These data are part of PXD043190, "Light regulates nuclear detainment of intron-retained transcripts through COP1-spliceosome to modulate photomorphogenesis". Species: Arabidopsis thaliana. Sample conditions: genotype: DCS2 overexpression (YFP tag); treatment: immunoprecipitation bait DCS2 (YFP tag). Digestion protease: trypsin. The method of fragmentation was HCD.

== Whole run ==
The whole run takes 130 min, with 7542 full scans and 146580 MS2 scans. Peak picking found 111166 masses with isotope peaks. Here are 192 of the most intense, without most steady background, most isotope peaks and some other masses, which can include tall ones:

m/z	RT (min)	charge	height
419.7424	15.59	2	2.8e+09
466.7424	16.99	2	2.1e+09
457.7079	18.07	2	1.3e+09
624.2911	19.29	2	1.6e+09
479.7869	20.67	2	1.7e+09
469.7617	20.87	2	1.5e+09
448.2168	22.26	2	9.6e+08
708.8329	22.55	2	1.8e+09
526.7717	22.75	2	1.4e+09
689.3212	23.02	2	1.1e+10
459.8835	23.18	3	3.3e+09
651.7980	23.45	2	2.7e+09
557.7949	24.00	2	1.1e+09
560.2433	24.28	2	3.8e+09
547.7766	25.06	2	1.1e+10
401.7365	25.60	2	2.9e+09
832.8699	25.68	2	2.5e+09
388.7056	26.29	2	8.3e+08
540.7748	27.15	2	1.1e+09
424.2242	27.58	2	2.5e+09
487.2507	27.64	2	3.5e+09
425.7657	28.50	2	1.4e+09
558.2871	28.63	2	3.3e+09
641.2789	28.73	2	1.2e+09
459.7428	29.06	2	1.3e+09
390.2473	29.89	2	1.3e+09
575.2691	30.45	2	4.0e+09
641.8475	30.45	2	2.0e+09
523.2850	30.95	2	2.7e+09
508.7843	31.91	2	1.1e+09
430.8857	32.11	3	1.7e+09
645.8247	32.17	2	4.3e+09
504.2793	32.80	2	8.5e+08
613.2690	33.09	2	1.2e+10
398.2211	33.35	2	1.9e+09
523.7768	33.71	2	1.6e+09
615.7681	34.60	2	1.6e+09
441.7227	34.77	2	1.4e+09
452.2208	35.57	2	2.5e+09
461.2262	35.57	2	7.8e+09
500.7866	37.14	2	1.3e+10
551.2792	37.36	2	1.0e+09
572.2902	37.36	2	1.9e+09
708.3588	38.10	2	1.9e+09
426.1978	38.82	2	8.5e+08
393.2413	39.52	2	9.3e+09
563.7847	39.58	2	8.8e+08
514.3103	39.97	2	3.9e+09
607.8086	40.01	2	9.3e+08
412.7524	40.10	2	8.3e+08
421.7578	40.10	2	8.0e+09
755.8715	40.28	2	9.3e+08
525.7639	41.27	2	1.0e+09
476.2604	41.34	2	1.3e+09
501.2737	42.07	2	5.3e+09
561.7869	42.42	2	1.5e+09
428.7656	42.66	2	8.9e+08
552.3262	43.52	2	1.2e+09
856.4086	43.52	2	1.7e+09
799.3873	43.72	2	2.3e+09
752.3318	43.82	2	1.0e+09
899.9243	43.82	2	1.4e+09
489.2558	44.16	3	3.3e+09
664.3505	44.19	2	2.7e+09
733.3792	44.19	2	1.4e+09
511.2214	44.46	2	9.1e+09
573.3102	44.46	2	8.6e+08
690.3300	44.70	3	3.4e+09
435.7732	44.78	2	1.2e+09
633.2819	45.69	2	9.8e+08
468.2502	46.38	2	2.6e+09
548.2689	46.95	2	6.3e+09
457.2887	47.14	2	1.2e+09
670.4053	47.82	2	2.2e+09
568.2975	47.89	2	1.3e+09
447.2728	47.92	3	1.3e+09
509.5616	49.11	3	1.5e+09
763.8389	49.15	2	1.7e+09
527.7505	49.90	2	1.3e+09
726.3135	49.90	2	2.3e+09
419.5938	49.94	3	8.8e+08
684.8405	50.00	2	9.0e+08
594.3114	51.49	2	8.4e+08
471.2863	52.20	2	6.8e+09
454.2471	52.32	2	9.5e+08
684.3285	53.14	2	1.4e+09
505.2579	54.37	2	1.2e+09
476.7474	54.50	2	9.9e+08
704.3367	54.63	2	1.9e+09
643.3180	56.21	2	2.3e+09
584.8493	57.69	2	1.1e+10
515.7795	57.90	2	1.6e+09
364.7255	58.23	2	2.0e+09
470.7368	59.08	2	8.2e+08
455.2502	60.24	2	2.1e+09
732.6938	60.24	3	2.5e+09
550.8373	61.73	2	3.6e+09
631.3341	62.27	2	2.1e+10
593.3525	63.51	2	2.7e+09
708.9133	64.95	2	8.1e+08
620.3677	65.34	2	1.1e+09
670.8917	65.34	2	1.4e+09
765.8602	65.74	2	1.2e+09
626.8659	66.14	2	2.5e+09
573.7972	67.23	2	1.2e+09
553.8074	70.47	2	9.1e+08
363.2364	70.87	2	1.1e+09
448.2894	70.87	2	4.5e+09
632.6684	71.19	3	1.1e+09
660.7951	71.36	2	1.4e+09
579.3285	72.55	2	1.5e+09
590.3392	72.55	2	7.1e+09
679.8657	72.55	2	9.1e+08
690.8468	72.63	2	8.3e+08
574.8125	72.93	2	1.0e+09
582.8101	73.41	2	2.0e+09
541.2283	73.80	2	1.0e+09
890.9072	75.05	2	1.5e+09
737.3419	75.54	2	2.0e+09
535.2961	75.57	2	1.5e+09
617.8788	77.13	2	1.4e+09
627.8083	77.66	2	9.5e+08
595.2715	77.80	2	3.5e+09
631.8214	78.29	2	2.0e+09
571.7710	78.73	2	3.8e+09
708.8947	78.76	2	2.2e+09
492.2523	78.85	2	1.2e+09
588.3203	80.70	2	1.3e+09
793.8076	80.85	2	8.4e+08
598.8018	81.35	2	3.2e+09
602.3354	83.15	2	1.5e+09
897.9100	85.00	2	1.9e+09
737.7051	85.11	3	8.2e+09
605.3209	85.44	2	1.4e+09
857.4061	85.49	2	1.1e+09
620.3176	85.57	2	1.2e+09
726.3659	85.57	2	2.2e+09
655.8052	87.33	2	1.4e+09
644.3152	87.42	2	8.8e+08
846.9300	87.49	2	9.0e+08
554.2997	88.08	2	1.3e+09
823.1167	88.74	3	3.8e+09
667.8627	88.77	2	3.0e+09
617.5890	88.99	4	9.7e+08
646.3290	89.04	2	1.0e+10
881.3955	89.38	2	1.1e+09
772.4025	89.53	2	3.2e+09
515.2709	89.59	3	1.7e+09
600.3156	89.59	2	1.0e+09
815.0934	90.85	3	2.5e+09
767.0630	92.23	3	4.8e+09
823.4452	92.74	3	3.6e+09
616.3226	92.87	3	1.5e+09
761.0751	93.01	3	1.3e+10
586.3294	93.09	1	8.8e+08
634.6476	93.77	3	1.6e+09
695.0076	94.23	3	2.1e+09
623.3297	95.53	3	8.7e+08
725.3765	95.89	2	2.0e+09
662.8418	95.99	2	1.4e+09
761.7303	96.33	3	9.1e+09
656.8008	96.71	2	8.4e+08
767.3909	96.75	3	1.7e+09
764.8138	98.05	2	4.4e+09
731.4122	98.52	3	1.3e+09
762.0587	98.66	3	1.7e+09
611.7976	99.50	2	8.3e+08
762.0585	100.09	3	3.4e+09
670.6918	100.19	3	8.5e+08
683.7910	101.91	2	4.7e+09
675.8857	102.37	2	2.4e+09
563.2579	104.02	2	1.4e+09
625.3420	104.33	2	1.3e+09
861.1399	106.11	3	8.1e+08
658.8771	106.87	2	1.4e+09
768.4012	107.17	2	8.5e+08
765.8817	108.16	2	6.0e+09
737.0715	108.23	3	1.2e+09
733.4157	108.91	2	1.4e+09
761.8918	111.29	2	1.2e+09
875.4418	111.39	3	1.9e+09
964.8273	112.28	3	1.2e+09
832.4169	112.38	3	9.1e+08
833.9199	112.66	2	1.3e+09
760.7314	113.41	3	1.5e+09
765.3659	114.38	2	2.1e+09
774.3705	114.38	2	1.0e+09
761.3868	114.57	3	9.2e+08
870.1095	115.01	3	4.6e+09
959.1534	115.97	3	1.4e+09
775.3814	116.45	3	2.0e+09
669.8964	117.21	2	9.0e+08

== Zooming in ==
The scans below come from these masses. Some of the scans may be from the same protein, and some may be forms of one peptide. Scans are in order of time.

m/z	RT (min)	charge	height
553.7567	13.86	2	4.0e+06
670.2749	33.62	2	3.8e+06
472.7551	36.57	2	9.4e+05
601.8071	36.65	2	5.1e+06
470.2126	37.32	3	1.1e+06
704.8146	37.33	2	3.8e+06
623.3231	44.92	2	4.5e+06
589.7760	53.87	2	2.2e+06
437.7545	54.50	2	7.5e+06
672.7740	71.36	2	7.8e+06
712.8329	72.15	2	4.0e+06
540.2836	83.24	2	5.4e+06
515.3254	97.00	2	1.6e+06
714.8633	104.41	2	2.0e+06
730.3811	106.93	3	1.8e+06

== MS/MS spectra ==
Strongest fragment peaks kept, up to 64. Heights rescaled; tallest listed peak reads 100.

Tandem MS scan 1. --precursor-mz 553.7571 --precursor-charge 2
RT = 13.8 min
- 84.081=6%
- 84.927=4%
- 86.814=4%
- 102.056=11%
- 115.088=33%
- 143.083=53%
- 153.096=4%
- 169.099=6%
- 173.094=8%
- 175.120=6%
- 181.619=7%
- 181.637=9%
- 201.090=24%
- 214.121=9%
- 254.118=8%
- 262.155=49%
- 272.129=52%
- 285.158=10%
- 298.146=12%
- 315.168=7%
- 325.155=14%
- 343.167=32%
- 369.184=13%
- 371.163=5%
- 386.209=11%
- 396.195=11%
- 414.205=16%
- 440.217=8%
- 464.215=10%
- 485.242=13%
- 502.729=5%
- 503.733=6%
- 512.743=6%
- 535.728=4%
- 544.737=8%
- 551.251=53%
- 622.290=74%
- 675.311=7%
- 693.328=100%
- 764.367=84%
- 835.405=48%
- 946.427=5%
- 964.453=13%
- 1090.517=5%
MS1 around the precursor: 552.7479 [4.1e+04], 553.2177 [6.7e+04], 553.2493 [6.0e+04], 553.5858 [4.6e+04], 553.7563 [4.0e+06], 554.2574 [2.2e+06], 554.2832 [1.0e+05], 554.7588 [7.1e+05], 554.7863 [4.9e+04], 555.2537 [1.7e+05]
Best match: AEAAAAGDGAVFG
Match probability: 0.80
Protein: ADP,ATP carrier protein 1, chloroplastic (AATP1, Q39002), if the peptide is right
Peak annotations: 102.056 (E immonium), 115.088 (internal AA-28), 143.083 (internal AA), 173.094 (a2), 201.090 (b2), 214.121 (internal AAA), 254.118 (b3-18), 272.129 (b3), 285.158 (internal AAAA), 325.155 (b4-18), 343.167 (b4), 386.209 (a5), 396.195 (b5-18), 414.205 (b5), 485.242 (b6), 622.290 (y7), 675.311 (y8-18), 693.328 (y8), 764.367 (y9), 835.405 (y10)

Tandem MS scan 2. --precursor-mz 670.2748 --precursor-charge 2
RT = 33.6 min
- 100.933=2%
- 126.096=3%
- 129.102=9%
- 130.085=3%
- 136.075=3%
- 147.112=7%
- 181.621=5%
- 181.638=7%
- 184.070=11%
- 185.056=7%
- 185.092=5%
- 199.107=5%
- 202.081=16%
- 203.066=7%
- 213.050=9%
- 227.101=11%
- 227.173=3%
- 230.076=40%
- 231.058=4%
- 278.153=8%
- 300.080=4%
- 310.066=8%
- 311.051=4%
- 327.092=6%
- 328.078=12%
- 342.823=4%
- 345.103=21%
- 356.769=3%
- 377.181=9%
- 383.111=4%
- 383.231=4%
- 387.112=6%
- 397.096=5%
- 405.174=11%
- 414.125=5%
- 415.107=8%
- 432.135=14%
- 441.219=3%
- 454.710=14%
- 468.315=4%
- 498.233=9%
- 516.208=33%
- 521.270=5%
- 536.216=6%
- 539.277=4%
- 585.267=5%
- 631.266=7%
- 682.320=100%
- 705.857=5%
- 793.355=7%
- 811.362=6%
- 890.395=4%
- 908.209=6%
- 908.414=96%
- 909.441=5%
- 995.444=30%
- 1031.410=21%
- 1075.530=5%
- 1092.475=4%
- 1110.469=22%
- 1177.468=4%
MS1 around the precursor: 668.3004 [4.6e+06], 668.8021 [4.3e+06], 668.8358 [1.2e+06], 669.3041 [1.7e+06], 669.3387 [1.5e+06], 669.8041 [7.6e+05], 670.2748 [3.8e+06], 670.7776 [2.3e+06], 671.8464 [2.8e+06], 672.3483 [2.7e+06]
Best match: NDDSPEPSGYMK
Match probability: 0.99
Protein: Bet v I/Major latex protein domain-containing protein (At4g23680, A0A178V4S8)
Peak annotations: 129.102 (y1-18), 130.085 (y1-17), 136.075 (Y immonium), 147.112 (y1), 185.056 (internal DS-18), 185.092 (internal SP), 199.107 (internal PE-28), 202.081 (a2), 203.066 (internal DS), 213.050 (b2-17), 227.101 (internal PE), 230.076 (b2), 231.058 (internal DD), 278.153 (y2), 327.092 (b3-18), 328.078 (b3-17), 345.103 (b3), 405.174 (internal PSGY), 414.125 (b4-18), 415.107 (b4-17), 432.135 (b4), 441.219 (y3), 454.710 (y8^2+), 498.233 (y4), 536.216 (internal PSGYM), 585.267 (y5), 631.266 (internal PEPSGY), 682.320 (y6), 793.355 (y7-18), 811.362 (y7), 908.414 (y8), 995.444 (y9), 1110.469 (y10)

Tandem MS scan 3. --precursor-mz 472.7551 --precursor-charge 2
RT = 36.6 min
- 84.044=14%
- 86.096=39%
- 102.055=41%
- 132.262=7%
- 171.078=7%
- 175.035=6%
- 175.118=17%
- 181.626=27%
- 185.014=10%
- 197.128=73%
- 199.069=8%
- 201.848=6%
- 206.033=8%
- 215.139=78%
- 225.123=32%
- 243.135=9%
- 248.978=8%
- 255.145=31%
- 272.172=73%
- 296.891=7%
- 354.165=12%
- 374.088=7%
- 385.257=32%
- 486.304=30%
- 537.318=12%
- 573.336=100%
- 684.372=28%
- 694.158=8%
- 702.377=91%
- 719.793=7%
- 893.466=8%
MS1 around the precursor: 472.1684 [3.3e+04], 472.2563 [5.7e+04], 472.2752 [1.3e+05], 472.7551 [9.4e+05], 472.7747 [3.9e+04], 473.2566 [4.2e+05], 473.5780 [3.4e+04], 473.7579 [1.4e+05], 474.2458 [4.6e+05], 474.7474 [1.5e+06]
Best match: ELESTLPR
Match probability: 0.99
Protein: RNA cytidine acetyltransferase 1 (At1g10490, Q9XIK4)
Peak annotations: 84.044 (E-18 immonium), 86.096 (L/I immonium), 102.055 (a1), 175.118 (y1), 215.139 (a2), 225.123 (b2-18), 243.135 (b2), 255.145 (y2-17), 272.172 (y2), 354.165 (b3-18), 385.257 (y3), 486.304 (y4), 573.336 (y5), 684.372 (y6-18), 702.377 (y6)

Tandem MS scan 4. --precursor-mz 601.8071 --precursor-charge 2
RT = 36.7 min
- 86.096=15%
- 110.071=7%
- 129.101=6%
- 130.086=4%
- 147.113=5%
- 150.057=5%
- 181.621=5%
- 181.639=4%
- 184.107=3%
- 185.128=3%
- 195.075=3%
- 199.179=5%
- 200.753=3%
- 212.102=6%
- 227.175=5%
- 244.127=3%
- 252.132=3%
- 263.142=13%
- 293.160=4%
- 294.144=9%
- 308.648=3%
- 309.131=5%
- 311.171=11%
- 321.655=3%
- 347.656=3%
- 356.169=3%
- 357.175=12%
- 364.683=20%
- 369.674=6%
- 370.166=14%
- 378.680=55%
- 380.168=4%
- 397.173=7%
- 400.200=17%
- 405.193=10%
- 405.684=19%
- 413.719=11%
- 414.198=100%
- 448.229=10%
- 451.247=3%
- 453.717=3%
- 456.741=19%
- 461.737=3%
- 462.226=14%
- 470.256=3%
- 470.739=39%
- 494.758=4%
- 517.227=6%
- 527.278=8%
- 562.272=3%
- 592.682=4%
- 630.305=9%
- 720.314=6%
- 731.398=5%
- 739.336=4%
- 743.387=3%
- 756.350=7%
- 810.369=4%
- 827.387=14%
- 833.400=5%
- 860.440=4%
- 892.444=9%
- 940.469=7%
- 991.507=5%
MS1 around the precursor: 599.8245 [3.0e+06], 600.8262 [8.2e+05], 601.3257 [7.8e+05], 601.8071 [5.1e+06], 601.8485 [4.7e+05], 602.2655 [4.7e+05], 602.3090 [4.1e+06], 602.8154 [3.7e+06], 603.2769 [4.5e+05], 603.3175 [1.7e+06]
Best match: NPVHNGHALLM
Match probability: 0.99
Protein: ATP sulfurylase 1, chloroplastic (APS1, Q9LIK9) (or a close relative)
Peak annotations: 86.096 (L/I immonium), 110.071 (H immonium), 150.057 (y1), 184.107 (a2), 185.128 (internal AL), 195.075 (b2-17), 199.179 (internal LL-28), 212.102 (b2), 227.175 (internal LL), 263.142 (y2), 293.160 (b3-18), 294.144 (b3-17), 309.131 (internal HNG), 311.171 (b3), 369.674 (b7-18^2+), 370.166 (b7-17^2+), 378.680 (b7^2+), 380.168 (internal NGHA), 405.193 (b8-18^2+), 405.684 (b8-17^2+), 414.198 (b8^2+), 448.229 (b4), 461.737 (b9-18^2+), 462.226 (b9-17^2+), 470.739 (b9^2+), 527.278 (b10^2+), 562.272 (b5), 756.350 (b7), 810.369 (b8-17), 827.387 (b8), 892.444 (y8), 940.469 (b9), 991.507 (y9)

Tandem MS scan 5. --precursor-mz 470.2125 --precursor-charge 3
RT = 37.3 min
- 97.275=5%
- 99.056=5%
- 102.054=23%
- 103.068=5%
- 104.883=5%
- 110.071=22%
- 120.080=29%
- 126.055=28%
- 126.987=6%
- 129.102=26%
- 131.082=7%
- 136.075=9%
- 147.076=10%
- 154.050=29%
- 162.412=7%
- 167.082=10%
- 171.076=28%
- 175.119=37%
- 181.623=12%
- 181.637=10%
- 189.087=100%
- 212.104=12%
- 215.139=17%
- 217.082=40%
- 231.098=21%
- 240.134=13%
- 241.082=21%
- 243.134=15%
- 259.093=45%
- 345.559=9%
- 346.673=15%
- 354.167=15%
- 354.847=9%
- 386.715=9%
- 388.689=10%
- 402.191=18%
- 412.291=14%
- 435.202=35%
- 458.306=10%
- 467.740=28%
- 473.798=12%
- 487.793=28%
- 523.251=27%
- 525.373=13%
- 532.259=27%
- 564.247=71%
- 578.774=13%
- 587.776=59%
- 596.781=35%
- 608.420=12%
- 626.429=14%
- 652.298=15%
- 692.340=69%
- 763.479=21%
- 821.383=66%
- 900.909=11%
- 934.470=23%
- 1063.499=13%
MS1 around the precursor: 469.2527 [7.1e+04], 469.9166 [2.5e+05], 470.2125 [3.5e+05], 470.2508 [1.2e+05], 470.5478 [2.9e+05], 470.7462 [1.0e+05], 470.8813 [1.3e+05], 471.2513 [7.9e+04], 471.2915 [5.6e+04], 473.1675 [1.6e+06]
Best match: SEEELEKEMER
Match probability: 0.99
Protein: ADP,ATP carrier protein 1, chloroplastic (AATP1, Q39002)
Peak annotations: 102.054 (E immonium), 175.119 (y1), 189.087 (a2), 215.139 (internal EL-28), 217.082 (b2), 231.098 (internal EE-28), 241.082 (internal EE-18), 243.134 (internal EL), 259.093 (internal EE), 346.673 (y5^2+), 402.191 (y6-18^2+), 435.202 (y3), 467.740 (y7^2+), 523.251 (y8-18^2+), 532.259 (y8^2+), 564.247 (y4), 587.776 (y9-18^2+), 596.781 (y9^2+), 652.298 (y10-18^2+), 692.340 (y5), 821.383 (y6), 934.470 (y7), 1063.499 (y8)

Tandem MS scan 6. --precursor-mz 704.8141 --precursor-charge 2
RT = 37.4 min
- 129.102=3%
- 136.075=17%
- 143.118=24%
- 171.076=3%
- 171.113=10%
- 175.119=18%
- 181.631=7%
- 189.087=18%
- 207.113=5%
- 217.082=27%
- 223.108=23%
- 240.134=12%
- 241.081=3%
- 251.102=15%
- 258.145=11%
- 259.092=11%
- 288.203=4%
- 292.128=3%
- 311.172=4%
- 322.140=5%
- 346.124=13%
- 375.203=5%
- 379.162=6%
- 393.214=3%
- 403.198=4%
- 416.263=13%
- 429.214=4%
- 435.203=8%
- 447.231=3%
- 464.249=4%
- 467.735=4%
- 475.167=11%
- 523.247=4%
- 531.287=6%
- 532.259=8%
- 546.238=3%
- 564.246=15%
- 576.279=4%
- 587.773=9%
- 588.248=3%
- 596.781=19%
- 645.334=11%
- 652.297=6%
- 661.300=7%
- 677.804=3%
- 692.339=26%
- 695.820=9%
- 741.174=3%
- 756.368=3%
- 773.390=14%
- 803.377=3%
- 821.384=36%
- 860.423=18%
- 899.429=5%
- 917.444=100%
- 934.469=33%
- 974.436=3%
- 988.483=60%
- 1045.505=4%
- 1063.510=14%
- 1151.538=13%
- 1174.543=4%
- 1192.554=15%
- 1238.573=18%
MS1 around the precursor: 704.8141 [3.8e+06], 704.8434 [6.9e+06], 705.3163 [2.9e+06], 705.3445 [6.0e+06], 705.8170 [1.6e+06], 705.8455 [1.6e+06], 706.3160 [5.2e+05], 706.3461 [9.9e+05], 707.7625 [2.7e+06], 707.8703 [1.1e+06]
Same neutral mass as scan 5, at another charge and at about the same time. Recurring here: that scan's y4, y5, y6, y7, y7^2+, y8, y8^2+ and y9^2+.
Best match: SEEELEKEMER
Match probability: 0.99
Protein: ADP,ATP carrier protein 1, chloroplastic (AATP1, Q39002)
Peak annotations: 175.119 (y1), 189.087 (a2), 217.082 (b2), 240.134 (internal EK-18), 241.081 (internal EE-18), 258.145 (internal EK), 259.092 (internal EE), 346.124 (b3), 435.203 (y3), 467.735 (y7^2+), 475.167 (b4), 532.259 (y8^2+), 546.238 (y4-18), 564.246 (y4), 587.773 (y9-18^2+), 588.248 (b5), 596.781 (y9^2+), 652.297 (y10-18^2+), 661.300 (y10^2+), 692.339 (y5), 803.377 (y6-18), 821.384 (y6), 917.444 (y7-17), 934.469 (y7), 974.436 (b8), 1045.505 (y8-18), 1063.510 (y8), 1174.543 (y9-18), 1192.554 (y9)

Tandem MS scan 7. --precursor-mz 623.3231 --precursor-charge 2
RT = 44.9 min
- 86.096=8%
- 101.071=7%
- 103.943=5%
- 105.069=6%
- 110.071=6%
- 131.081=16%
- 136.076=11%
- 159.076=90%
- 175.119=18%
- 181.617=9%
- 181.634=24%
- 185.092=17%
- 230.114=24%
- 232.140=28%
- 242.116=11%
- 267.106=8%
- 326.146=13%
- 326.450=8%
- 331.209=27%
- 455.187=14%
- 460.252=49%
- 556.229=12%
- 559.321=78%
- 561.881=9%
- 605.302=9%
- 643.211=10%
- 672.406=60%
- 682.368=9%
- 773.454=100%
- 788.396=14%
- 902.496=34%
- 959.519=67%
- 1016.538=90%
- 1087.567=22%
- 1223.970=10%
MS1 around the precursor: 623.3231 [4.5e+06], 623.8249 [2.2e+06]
Best match: TGAGGETLVEVGR
Match probability: 0.99
Protein: Carbon catabolite repressor protein 4 homolog 1 (CCR4-1, Q8W0Z9)
Peak annotations: 86.096 (L/I immonium), 131.081 (a2), 159.076 (b2), 175.119 (y1), 230.114 (b3), 232.140 (y2), 326.146 (b5-18), 331.209 (y3), 455.187 (b6-18), 460.252 (y4), 559.321 (y5), 672.406 (y6), 773.454 (y7), 902.496 (y8), 959.519 (y9), 1016.538 (y10), 1087.567 (y11)

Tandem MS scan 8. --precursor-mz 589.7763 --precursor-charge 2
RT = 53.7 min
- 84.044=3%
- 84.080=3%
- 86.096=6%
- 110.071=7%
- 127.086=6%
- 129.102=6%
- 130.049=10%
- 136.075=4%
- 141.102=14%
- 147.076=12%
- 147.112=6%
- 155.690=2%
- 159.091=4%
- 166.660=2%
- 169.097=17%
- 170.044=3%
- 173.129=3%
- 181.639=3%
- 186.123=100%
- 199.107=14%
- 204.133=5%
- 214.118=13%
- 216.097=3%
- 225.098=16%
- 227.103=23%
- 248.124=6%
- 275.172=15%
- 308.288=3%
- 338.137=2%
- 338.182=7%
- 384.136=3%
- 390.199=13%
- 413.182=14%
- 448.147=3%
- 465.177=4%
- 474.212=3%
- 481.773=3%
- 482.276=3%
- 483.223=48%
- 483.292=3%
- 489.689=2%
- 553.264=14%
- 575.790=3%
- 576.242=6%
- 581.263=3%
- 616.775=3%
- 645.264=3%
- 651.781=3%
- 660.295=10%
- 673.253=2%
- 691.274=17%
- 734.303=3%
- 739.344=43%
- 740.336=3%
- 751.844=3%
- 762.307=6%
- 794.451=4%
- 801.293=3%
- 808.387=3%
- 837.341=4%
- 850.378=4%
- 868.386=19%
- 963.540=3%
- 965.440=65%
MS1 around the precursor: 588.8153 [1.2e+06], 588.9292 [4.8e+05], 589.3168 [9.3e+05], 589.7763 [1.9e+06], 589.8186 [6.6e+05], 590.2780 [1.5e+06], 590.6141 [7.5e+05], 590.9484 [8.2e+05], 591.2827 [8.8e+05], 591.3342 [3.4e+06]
Best match: unassigned

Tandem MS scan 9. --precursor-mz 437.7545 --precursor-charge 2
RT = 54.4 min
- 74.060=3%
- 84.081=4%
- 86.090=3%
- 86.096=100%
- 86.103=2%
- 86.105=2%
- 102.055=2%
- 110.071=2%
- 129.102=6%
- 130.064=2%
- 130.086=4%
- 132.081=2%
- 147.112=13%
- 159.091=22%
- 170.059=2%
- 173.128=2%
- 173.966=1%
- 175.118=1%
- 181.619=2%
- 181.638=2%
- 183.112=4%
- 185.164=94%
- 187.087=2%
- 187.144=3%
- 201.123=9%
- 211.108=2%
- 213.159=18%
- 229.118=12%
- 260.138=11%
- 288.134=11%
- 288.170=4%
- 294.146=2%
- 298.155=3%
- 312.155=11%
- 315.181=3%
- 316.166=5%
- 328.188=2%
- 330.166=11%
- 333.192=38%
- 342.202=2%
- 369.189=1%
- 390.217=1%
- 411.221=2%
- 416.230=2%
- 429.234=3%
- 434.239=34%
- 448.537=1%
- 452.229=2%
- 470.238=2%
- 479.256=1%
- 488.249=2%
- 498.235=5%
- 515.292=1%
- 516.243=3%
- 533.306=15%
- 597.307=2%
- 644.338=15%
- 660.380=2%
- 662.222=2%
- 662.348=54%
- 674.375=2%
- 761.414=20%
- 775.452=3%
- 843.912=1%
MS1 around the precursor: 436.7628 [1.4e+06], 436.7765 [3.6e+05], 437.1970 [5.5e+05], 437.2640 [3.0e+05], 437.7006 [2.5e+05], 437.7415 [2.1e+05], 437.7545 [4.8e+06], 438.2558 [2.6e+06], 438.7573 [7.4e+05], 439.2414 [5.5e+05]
Best match: LVEVTWK
Match probability: 0.99
Protein: ADP,ATP carrier protein 1, chloroplastic (AATP1, Q39002) (or a close relative)
Peak annotations: 74.060 (T immonium), 84.081 (K-17 immonium), 86.096 (L/I immonium), 102.055 (E immonium), 129.102 (y1-18), 130.086 (y1-17), 147.112 (y1), 159.091 (W immonium), 173.128 (internal VT-28), 183.112 (internal VT-18), 185.164 (a2), 201.123 (internal VT), 211.108 (internal VE-18), 213.159 (b2), 229.118 (internal VE), 260.138 (internal TW-28), 288.134 (internal TW), 312.155 (internal EVT-18), 315.181 (y2-18), 316.166 (y2-17), 328.188 (internal VEV), 330.166 (internal EVT), 333.192 (y2), 342.202 (b3), 416.230 (y3-18), 429.234 (internal VEVT), 434.239 (y3), 515.292 (y4-18), 516.243 (internal EVTW), 533.306 (y4), 644.338 (y5-18), 662.348 (y5), 761.414 (y6)

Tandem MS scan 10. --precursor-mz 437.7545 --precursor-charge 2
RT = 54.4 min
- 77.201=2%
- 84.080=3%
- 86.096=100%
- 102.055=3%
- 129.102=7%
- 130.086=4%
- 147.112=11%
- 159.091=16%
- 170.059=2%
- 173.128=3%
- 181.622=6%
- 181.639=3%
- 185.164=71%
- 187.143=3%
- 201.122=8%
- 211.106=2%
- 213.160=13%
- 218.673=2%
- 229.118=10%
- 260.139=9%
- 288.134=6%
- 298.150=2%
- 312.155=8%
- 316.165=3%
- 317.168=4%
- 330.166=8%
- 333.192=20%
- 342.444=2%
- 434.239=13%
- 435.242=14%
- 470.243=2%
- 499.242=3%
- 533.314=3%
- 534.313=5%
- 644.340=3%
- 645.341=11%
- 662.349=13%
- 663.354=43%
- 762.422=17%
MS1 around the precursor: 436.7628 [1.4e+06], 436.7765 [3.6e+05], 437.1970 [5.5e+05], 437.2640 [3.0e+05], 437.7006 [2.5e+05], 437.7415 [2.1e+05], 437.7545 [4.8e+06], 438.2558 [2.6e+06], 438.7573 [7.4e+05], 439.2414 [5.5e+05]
The same precursor as scan 9 and at about the same time. Recurring here: scan 9's b2, y1, y2, y3 and y5.
Best match: LVEVTWK
Match probability: 0.99
Protein: ADP,ATP carrier protein 1, chloroplastic (AATP1, Q39002) (or a close relative)
Peak annotations: 84.080 (K-17 immonium), 86.096 (L/I immonium), 102.055 (E immonium), 129.102 (y1-18), 130.086 (y1-17), 147.112 (y1), 159.091 (W immonium), 173.128 (internal VT-28), 185.164 (a2), 201.122 (internal VT), 211.106 (internal VE-18), 213.160 (b2), 229.118 (internal VE), 260.139 (internal TW-28), 288.134 (internal TW), 312.155 (internal EVT-18), 316.165 (y2-17), 330.166 (internal EVT), 333.192 (y2), 434.239 (y3), 644.340 (y5-18), 662.349 (y5)

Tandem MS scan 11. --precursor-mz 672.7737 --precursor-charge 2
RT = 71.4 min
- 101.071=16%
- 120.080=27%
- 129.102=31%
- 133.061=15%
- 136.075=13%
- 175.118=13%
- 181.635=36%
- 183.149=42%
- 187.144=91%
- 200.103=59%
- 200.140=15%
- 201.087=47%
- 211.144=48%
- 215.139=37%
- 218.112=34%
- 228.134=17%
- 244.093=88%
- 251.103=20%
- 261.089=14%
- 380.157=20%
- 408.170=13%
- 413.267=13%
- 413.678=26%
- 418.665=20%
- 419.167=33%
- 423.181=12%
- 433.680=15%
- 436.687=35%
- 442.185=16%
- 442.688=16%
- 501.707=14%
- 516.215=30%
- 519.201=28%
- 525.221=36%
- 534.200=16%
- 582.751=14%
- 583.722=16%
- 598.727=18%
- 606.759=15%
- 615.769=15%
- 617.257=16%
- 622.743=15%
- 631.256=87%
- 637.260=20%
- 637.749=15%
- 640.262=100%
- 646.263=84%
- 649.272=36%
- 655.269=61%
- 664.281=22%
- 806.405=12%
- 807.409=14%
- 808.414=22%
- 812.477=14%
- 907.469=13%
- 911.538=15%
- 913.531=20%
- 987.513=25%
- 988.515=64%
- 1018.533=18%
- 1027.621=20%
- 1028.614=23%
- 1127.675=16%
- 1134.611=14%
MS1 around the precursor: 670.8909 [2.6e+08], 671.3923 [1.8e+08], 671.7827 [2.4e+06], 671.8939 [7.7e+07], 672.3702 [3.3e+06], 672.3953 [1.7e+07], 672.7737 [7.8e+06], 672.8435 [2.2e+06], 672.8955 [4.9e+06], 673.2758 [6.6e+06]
Best match: unknown

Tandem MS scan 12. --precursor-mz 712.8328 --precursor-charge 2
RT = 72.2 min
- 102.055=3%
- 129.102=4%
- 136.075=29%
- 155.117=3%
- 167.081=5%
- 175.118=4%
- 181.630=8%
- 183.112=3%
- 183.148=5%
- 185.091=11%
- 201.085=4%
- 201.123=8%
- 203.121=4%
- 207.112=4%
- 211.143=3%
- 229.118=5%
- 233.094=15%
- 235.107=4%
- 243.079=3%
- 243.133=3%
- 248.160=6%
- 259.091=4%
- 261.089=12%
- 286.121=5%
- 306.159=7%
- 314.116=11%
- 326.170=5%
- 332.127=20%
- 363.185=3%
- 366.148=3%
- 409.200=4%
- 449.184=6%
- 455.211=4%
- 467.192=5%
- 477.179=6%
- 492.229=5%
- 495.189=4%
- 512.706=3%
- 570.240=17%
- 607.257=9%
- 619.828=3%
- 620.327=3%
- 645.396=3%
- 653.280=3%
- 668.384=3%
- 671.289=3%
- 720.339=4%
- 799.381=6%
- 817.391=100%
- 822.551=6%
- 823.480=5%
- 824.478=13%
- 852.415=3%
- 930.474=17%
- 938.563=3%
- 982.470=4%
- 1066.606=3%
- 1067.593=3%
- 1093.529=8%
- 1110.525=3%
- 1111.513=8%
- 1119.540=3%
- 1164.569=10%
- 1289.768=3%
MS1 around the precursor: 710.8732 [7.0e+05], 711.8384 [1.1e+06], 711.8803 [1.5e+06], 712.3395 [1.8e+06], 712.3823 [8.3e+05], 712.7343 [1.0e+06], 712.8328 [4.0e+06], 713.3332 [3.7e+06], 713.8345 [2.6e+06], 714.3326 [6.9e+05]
Best match: EMAYIPLDEDTK
Match probability: 0.99
Protein: ADP,ATP carrier protein 1, chloroplastic (AATP1, Q39002) (or a close relative)
Peak annotations: 102.055 (a1), 129.102 (y1-18), 136.075 (Y immonium), 183.148 (internal IP-28), 201.123 (internal LD-28), 207.112 (internal AY-28), 211.143 (internal IP), 229.118 (internal LD), 233.094 (a2), 235.107 (internal AY), 243.079 (b2-18), 248.160 (y2), 261.089 (b2), 314.116 (b3-18), 326.170 (internal PLD), 332.127 (b3), 363.185 (y3), 366.148 (internal MAY), 409.200 (y7^2+), 455.211 (internal PLDE), 467.192 (a4), 477.179 (b4-18), 492.229 (y4), 495.189 (b4), 570.240 (internal PLDED), 607.257 (y5), 671.289 (internal PLDEDT), 720.339 (y6), 799.381 (y7-18), 817.391 (y7), 930.474 (y8), 1093.529 (y9), 1164.569 (y10)

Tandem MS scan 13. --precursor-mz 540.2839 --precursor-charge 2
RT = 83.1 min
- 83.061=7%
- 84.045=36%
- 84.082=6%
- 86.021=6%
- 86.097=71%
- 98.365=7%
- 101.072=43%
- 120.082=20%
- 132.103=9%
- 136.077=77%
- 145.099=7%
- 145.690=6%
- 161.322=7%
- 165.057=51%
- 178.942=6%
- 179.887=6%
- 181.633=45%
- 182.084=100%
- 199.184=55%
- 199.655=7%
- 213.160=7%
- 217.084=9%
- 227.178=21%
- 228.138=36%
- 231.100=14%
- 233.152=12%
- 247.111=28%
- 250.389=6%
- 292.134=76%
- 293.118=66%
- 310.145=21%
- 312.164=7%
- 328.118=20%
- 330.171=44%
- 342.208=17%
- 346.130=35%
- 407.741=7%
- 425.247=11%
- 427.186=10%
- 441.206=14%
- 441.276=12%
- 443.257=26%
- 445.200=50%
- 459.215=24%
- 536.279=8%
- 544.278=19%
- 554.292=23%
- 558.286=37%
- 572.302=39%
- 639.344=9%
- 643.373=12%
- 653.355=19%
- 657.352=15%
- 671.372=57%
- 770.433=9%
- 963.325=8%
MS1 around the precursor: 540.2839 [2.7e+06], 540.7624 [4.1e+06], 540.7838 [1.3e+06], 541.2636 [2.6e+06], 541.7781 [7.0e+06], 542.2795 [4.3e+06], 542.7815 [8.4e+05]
Best match: LLDTEVVQY
Match probability: 0.99
Protein: Tetrapyrrole-binding protein, chloroplastic (GUN4, Q9LX31)
Peak annotations: 84.045 (E-18 immonium), 86.097 (L/I immonium), 101.072 (Q immonium), 136.077 (Y immonium), 182.084 (y1), 199.184 (a2), 217.084 (internal DT), 227.178 (b2), 228.138 (internal VQ), 231.100 (internal TE), 292.134 (y2-18), 293.118 (y2-17), 310.145 (y2), 328.118 (internal DTE-18), 330.171 (internal LDT), 342.208 (b3), 346.130 (internal DTE), 425.247 (b4-18), 443.257 (b4), 445.200 (internal DTEV), 459.215 (internal LDTE), 554.292 (b5-18), 572.302 (b5), 643.373 (a6), 653.355 (b6-18), 671.372 (b6), 770.433 (b7)

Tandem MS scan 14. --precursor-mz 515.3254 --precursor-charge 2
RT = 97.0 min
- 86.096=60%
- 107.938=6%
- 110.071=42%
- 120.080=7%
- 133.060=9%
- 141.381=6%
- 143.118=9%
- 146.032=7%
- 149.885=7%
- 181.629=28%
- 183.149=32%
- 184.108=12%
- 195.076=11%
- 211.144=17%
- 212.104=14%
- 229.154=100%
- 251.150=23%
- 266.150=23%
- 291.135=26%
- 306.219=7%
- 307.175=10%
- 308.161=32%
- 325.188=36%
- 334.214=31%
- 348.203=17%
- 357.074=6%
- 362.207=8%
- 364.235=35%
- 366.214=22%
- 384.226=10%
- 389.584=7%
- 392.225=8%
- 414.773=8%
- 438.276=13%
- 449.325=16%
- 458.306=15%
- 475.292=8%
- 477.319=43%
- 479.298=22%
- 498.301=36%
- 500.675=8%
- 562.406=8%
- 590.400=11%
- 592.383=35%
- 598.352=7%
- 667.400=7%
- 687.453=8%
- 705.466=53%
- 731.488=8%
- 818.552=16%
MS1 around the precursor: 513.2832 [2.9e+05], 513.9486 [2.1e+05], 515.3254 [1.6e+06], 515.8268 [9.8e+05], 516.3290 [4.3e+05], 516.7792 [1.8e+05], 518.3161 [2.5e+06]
Best match: NPILLLHPL
Match probability: 0.99
Protein: ATP sulfurylase 1, chloroplastic (APS1, Q9LIK9) (or a close relative)
Peak annotations: 86.096 (L/I immonium), 110.071 (H immonium), 184.108 (a2), 195.076 (b2-17), 211.144 (y2-18), 212.104 (b2), 229.154 (y2), 251.150 (internal LH), 307.175 (b3-18), 308.161 (b3-17), 325.188 (b3), 348.203 (y3-18), 364.235 (internal LLH), 366.214 (y3), 438.276 (b4), 458.306 (y8^2+), 477.319 (internal LLLH), 479.298 (y4), 592.383 (y5), 687.453 (internal PILLLH), 705.466 (y6), 818.552 (y7)

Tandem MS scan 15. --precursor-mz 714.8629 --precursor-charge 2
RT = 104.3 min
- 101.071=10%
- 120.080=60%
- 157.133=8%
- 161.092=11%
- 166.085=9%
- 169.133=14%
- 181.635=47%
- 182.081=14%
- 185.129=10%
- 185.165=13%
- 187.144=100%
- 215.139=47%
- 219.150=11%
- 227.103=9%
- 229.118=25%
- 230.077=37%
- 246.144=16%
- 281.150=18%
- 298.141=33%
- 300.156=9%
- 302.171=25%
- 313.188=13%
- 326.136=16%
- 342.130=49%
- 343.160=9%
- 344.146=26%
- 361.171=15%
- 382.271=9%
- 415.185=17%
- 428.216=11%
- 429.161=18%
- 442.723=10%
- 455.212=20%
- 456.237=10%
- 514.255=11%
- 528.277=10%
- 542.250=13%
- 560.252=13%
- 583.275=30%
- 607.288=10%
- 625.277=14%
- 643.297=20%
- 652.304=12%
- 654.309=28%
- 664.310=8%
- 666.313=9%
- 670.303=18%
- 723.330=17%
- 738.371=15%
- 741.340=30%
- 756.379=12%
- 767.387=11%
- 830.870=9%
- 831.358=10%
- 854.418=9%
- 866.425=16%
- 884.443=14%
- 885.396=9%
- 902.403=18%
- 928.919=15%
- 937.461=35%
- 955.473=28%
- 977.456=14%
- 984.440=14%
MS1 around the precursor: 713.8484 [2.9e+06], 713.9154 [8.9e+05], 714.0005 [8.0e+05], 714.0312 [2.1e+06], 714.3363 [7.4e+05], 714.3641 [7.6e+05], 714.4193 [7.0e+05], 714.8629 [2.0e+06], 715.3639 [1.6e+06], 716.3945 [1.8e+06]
Best match: TISPEDLQAIDNL
Match probability: 0.99
Protein: Tetrapyrrole-binding protein, chloroplastic (GUN4, Q9LX31)
Peak annotations: 101.071 (Q immonium), 187.144 (a2), 215.139 (b2), 229.118 (y2-17), 246.144 (y2), 300.156 (internal AID), 302.171 (b3), 313.188 (internal LQA), 342.130 (internal PED), 343.160 (y3-18), 344.146 (y3-17), 361.171 (y3), 428.216 (internal DLQA), 429.161 (internal SPED), 455.212 (internal PEDL), 583.275 (internal PEDLQ), 625.277 (b6-18), 643.297 (b6), 654.309 (internal PEDLQA), 738.371 (b7-18), 756.379 (b7), 866.425 (b8-18), 884.443 (b8), 937.461 (b9-18), 955.473 (b9)

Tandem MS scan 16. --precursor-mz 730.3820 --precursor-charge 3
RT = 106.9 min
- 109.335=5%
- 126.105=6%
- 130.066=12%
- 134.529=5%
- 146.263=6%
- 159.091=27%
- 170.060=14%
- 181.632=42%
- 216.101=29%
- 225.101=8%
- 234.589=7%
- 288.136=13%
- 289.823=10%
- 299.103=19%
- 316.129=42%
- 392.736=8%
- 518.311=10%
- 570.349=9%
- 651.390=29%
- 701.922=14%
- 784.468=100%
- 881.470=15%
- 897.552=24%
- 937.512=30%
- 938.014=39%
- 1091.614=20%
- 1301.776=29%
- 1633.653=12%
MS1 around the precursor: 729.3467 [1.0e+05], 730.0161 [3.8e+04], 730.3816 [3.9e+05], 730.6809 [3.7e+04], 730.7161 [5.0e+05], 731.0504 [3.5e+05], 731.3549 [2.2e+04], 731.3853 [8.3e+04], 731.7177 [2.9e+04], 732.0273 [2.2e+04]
Best match: WELNDETPLGHLPLTNALR
Match probability: 0.90
Protein: Tetrapyrrole-binding protein, chloroplastic (GUN4, Q9LX31)
Peak annotations: 159.091 (W immonium), 288.136 (a2), 316.129 (b2), 392.736 (y7^2+), 518.311 (internal PLGHL), 651.390 (y12^2+), 701.922 (y13^2+), 784.468 (y7), 897.552 (y8), 937.512 (y17^2+), 938.014 (y17^2+ M+1), 1301.776 (y12)

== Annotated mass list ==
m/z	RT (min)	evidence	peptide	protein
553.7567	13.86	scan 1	AEAAAAGDGAVFG (uncertain)	AATP1, if the peptide is right
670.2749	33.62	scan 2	NDDSPEPSGYMK	Bet v I/Major latex protein domain-containing protein (A0A178V4S8)
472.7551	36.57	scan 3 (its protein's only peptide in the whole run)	ELESTLPR	At1g10490 (rests on one peptide)
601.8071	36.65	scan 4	NPVHNGHALLM	APS1 (or a close relative)
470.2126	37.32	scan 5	SEEELEKEMER	AATP1
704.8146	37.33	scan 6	SEEELEKEMER	AATP1
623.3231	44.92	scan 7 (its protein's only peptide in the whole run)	TGAGGETLVEVGR	CCR4-1 (rests on one peptide)
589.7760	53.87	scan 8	unlabelled	-
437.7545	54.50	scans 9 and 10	LVEVTWK	AATP1 (or a close relative)
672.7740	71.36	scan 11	unlabelled	-
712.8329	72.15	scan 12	EMAYIPLDEDTK	AATP1 (or a close relative)
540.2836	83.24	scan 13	LLDTEVVQY	GUN4
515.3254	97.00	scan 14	NPILLLHPL	APS1 (or a close relative)
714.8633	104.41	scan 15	TISPEDLQAIDNL	GUN4
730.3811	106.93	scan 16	WELNDETPLGHLPLTNALR	GUN4

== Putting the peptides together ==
- Scans 4 and 14: 2 peptides of ATP sulfurylase 1, chloroplastic (APS1, Q9LIK9). These scans cover residues 250-260 and 274-282 of its 463 residues. Each could also come from a close relative.
- Scans 5, 6, 9, 10 and 12: 3 peptides of ADP,ATP carrier protein 1, chloroplastic (AATP1, Q39002). These scans cover residues 384-390, 501-512 and 579-589 of its 624 residues. 2 of the peptides could also come from a close relative. Scan 1 may belong here too.
- Scans 13, 15 and 16: 3 peptides of Tetrapyrrole-binding protein, chloroplastic (GUN4, Q9LX31). These scans cover residues 125-137, 174-182 and 193-211 of its 265 residues.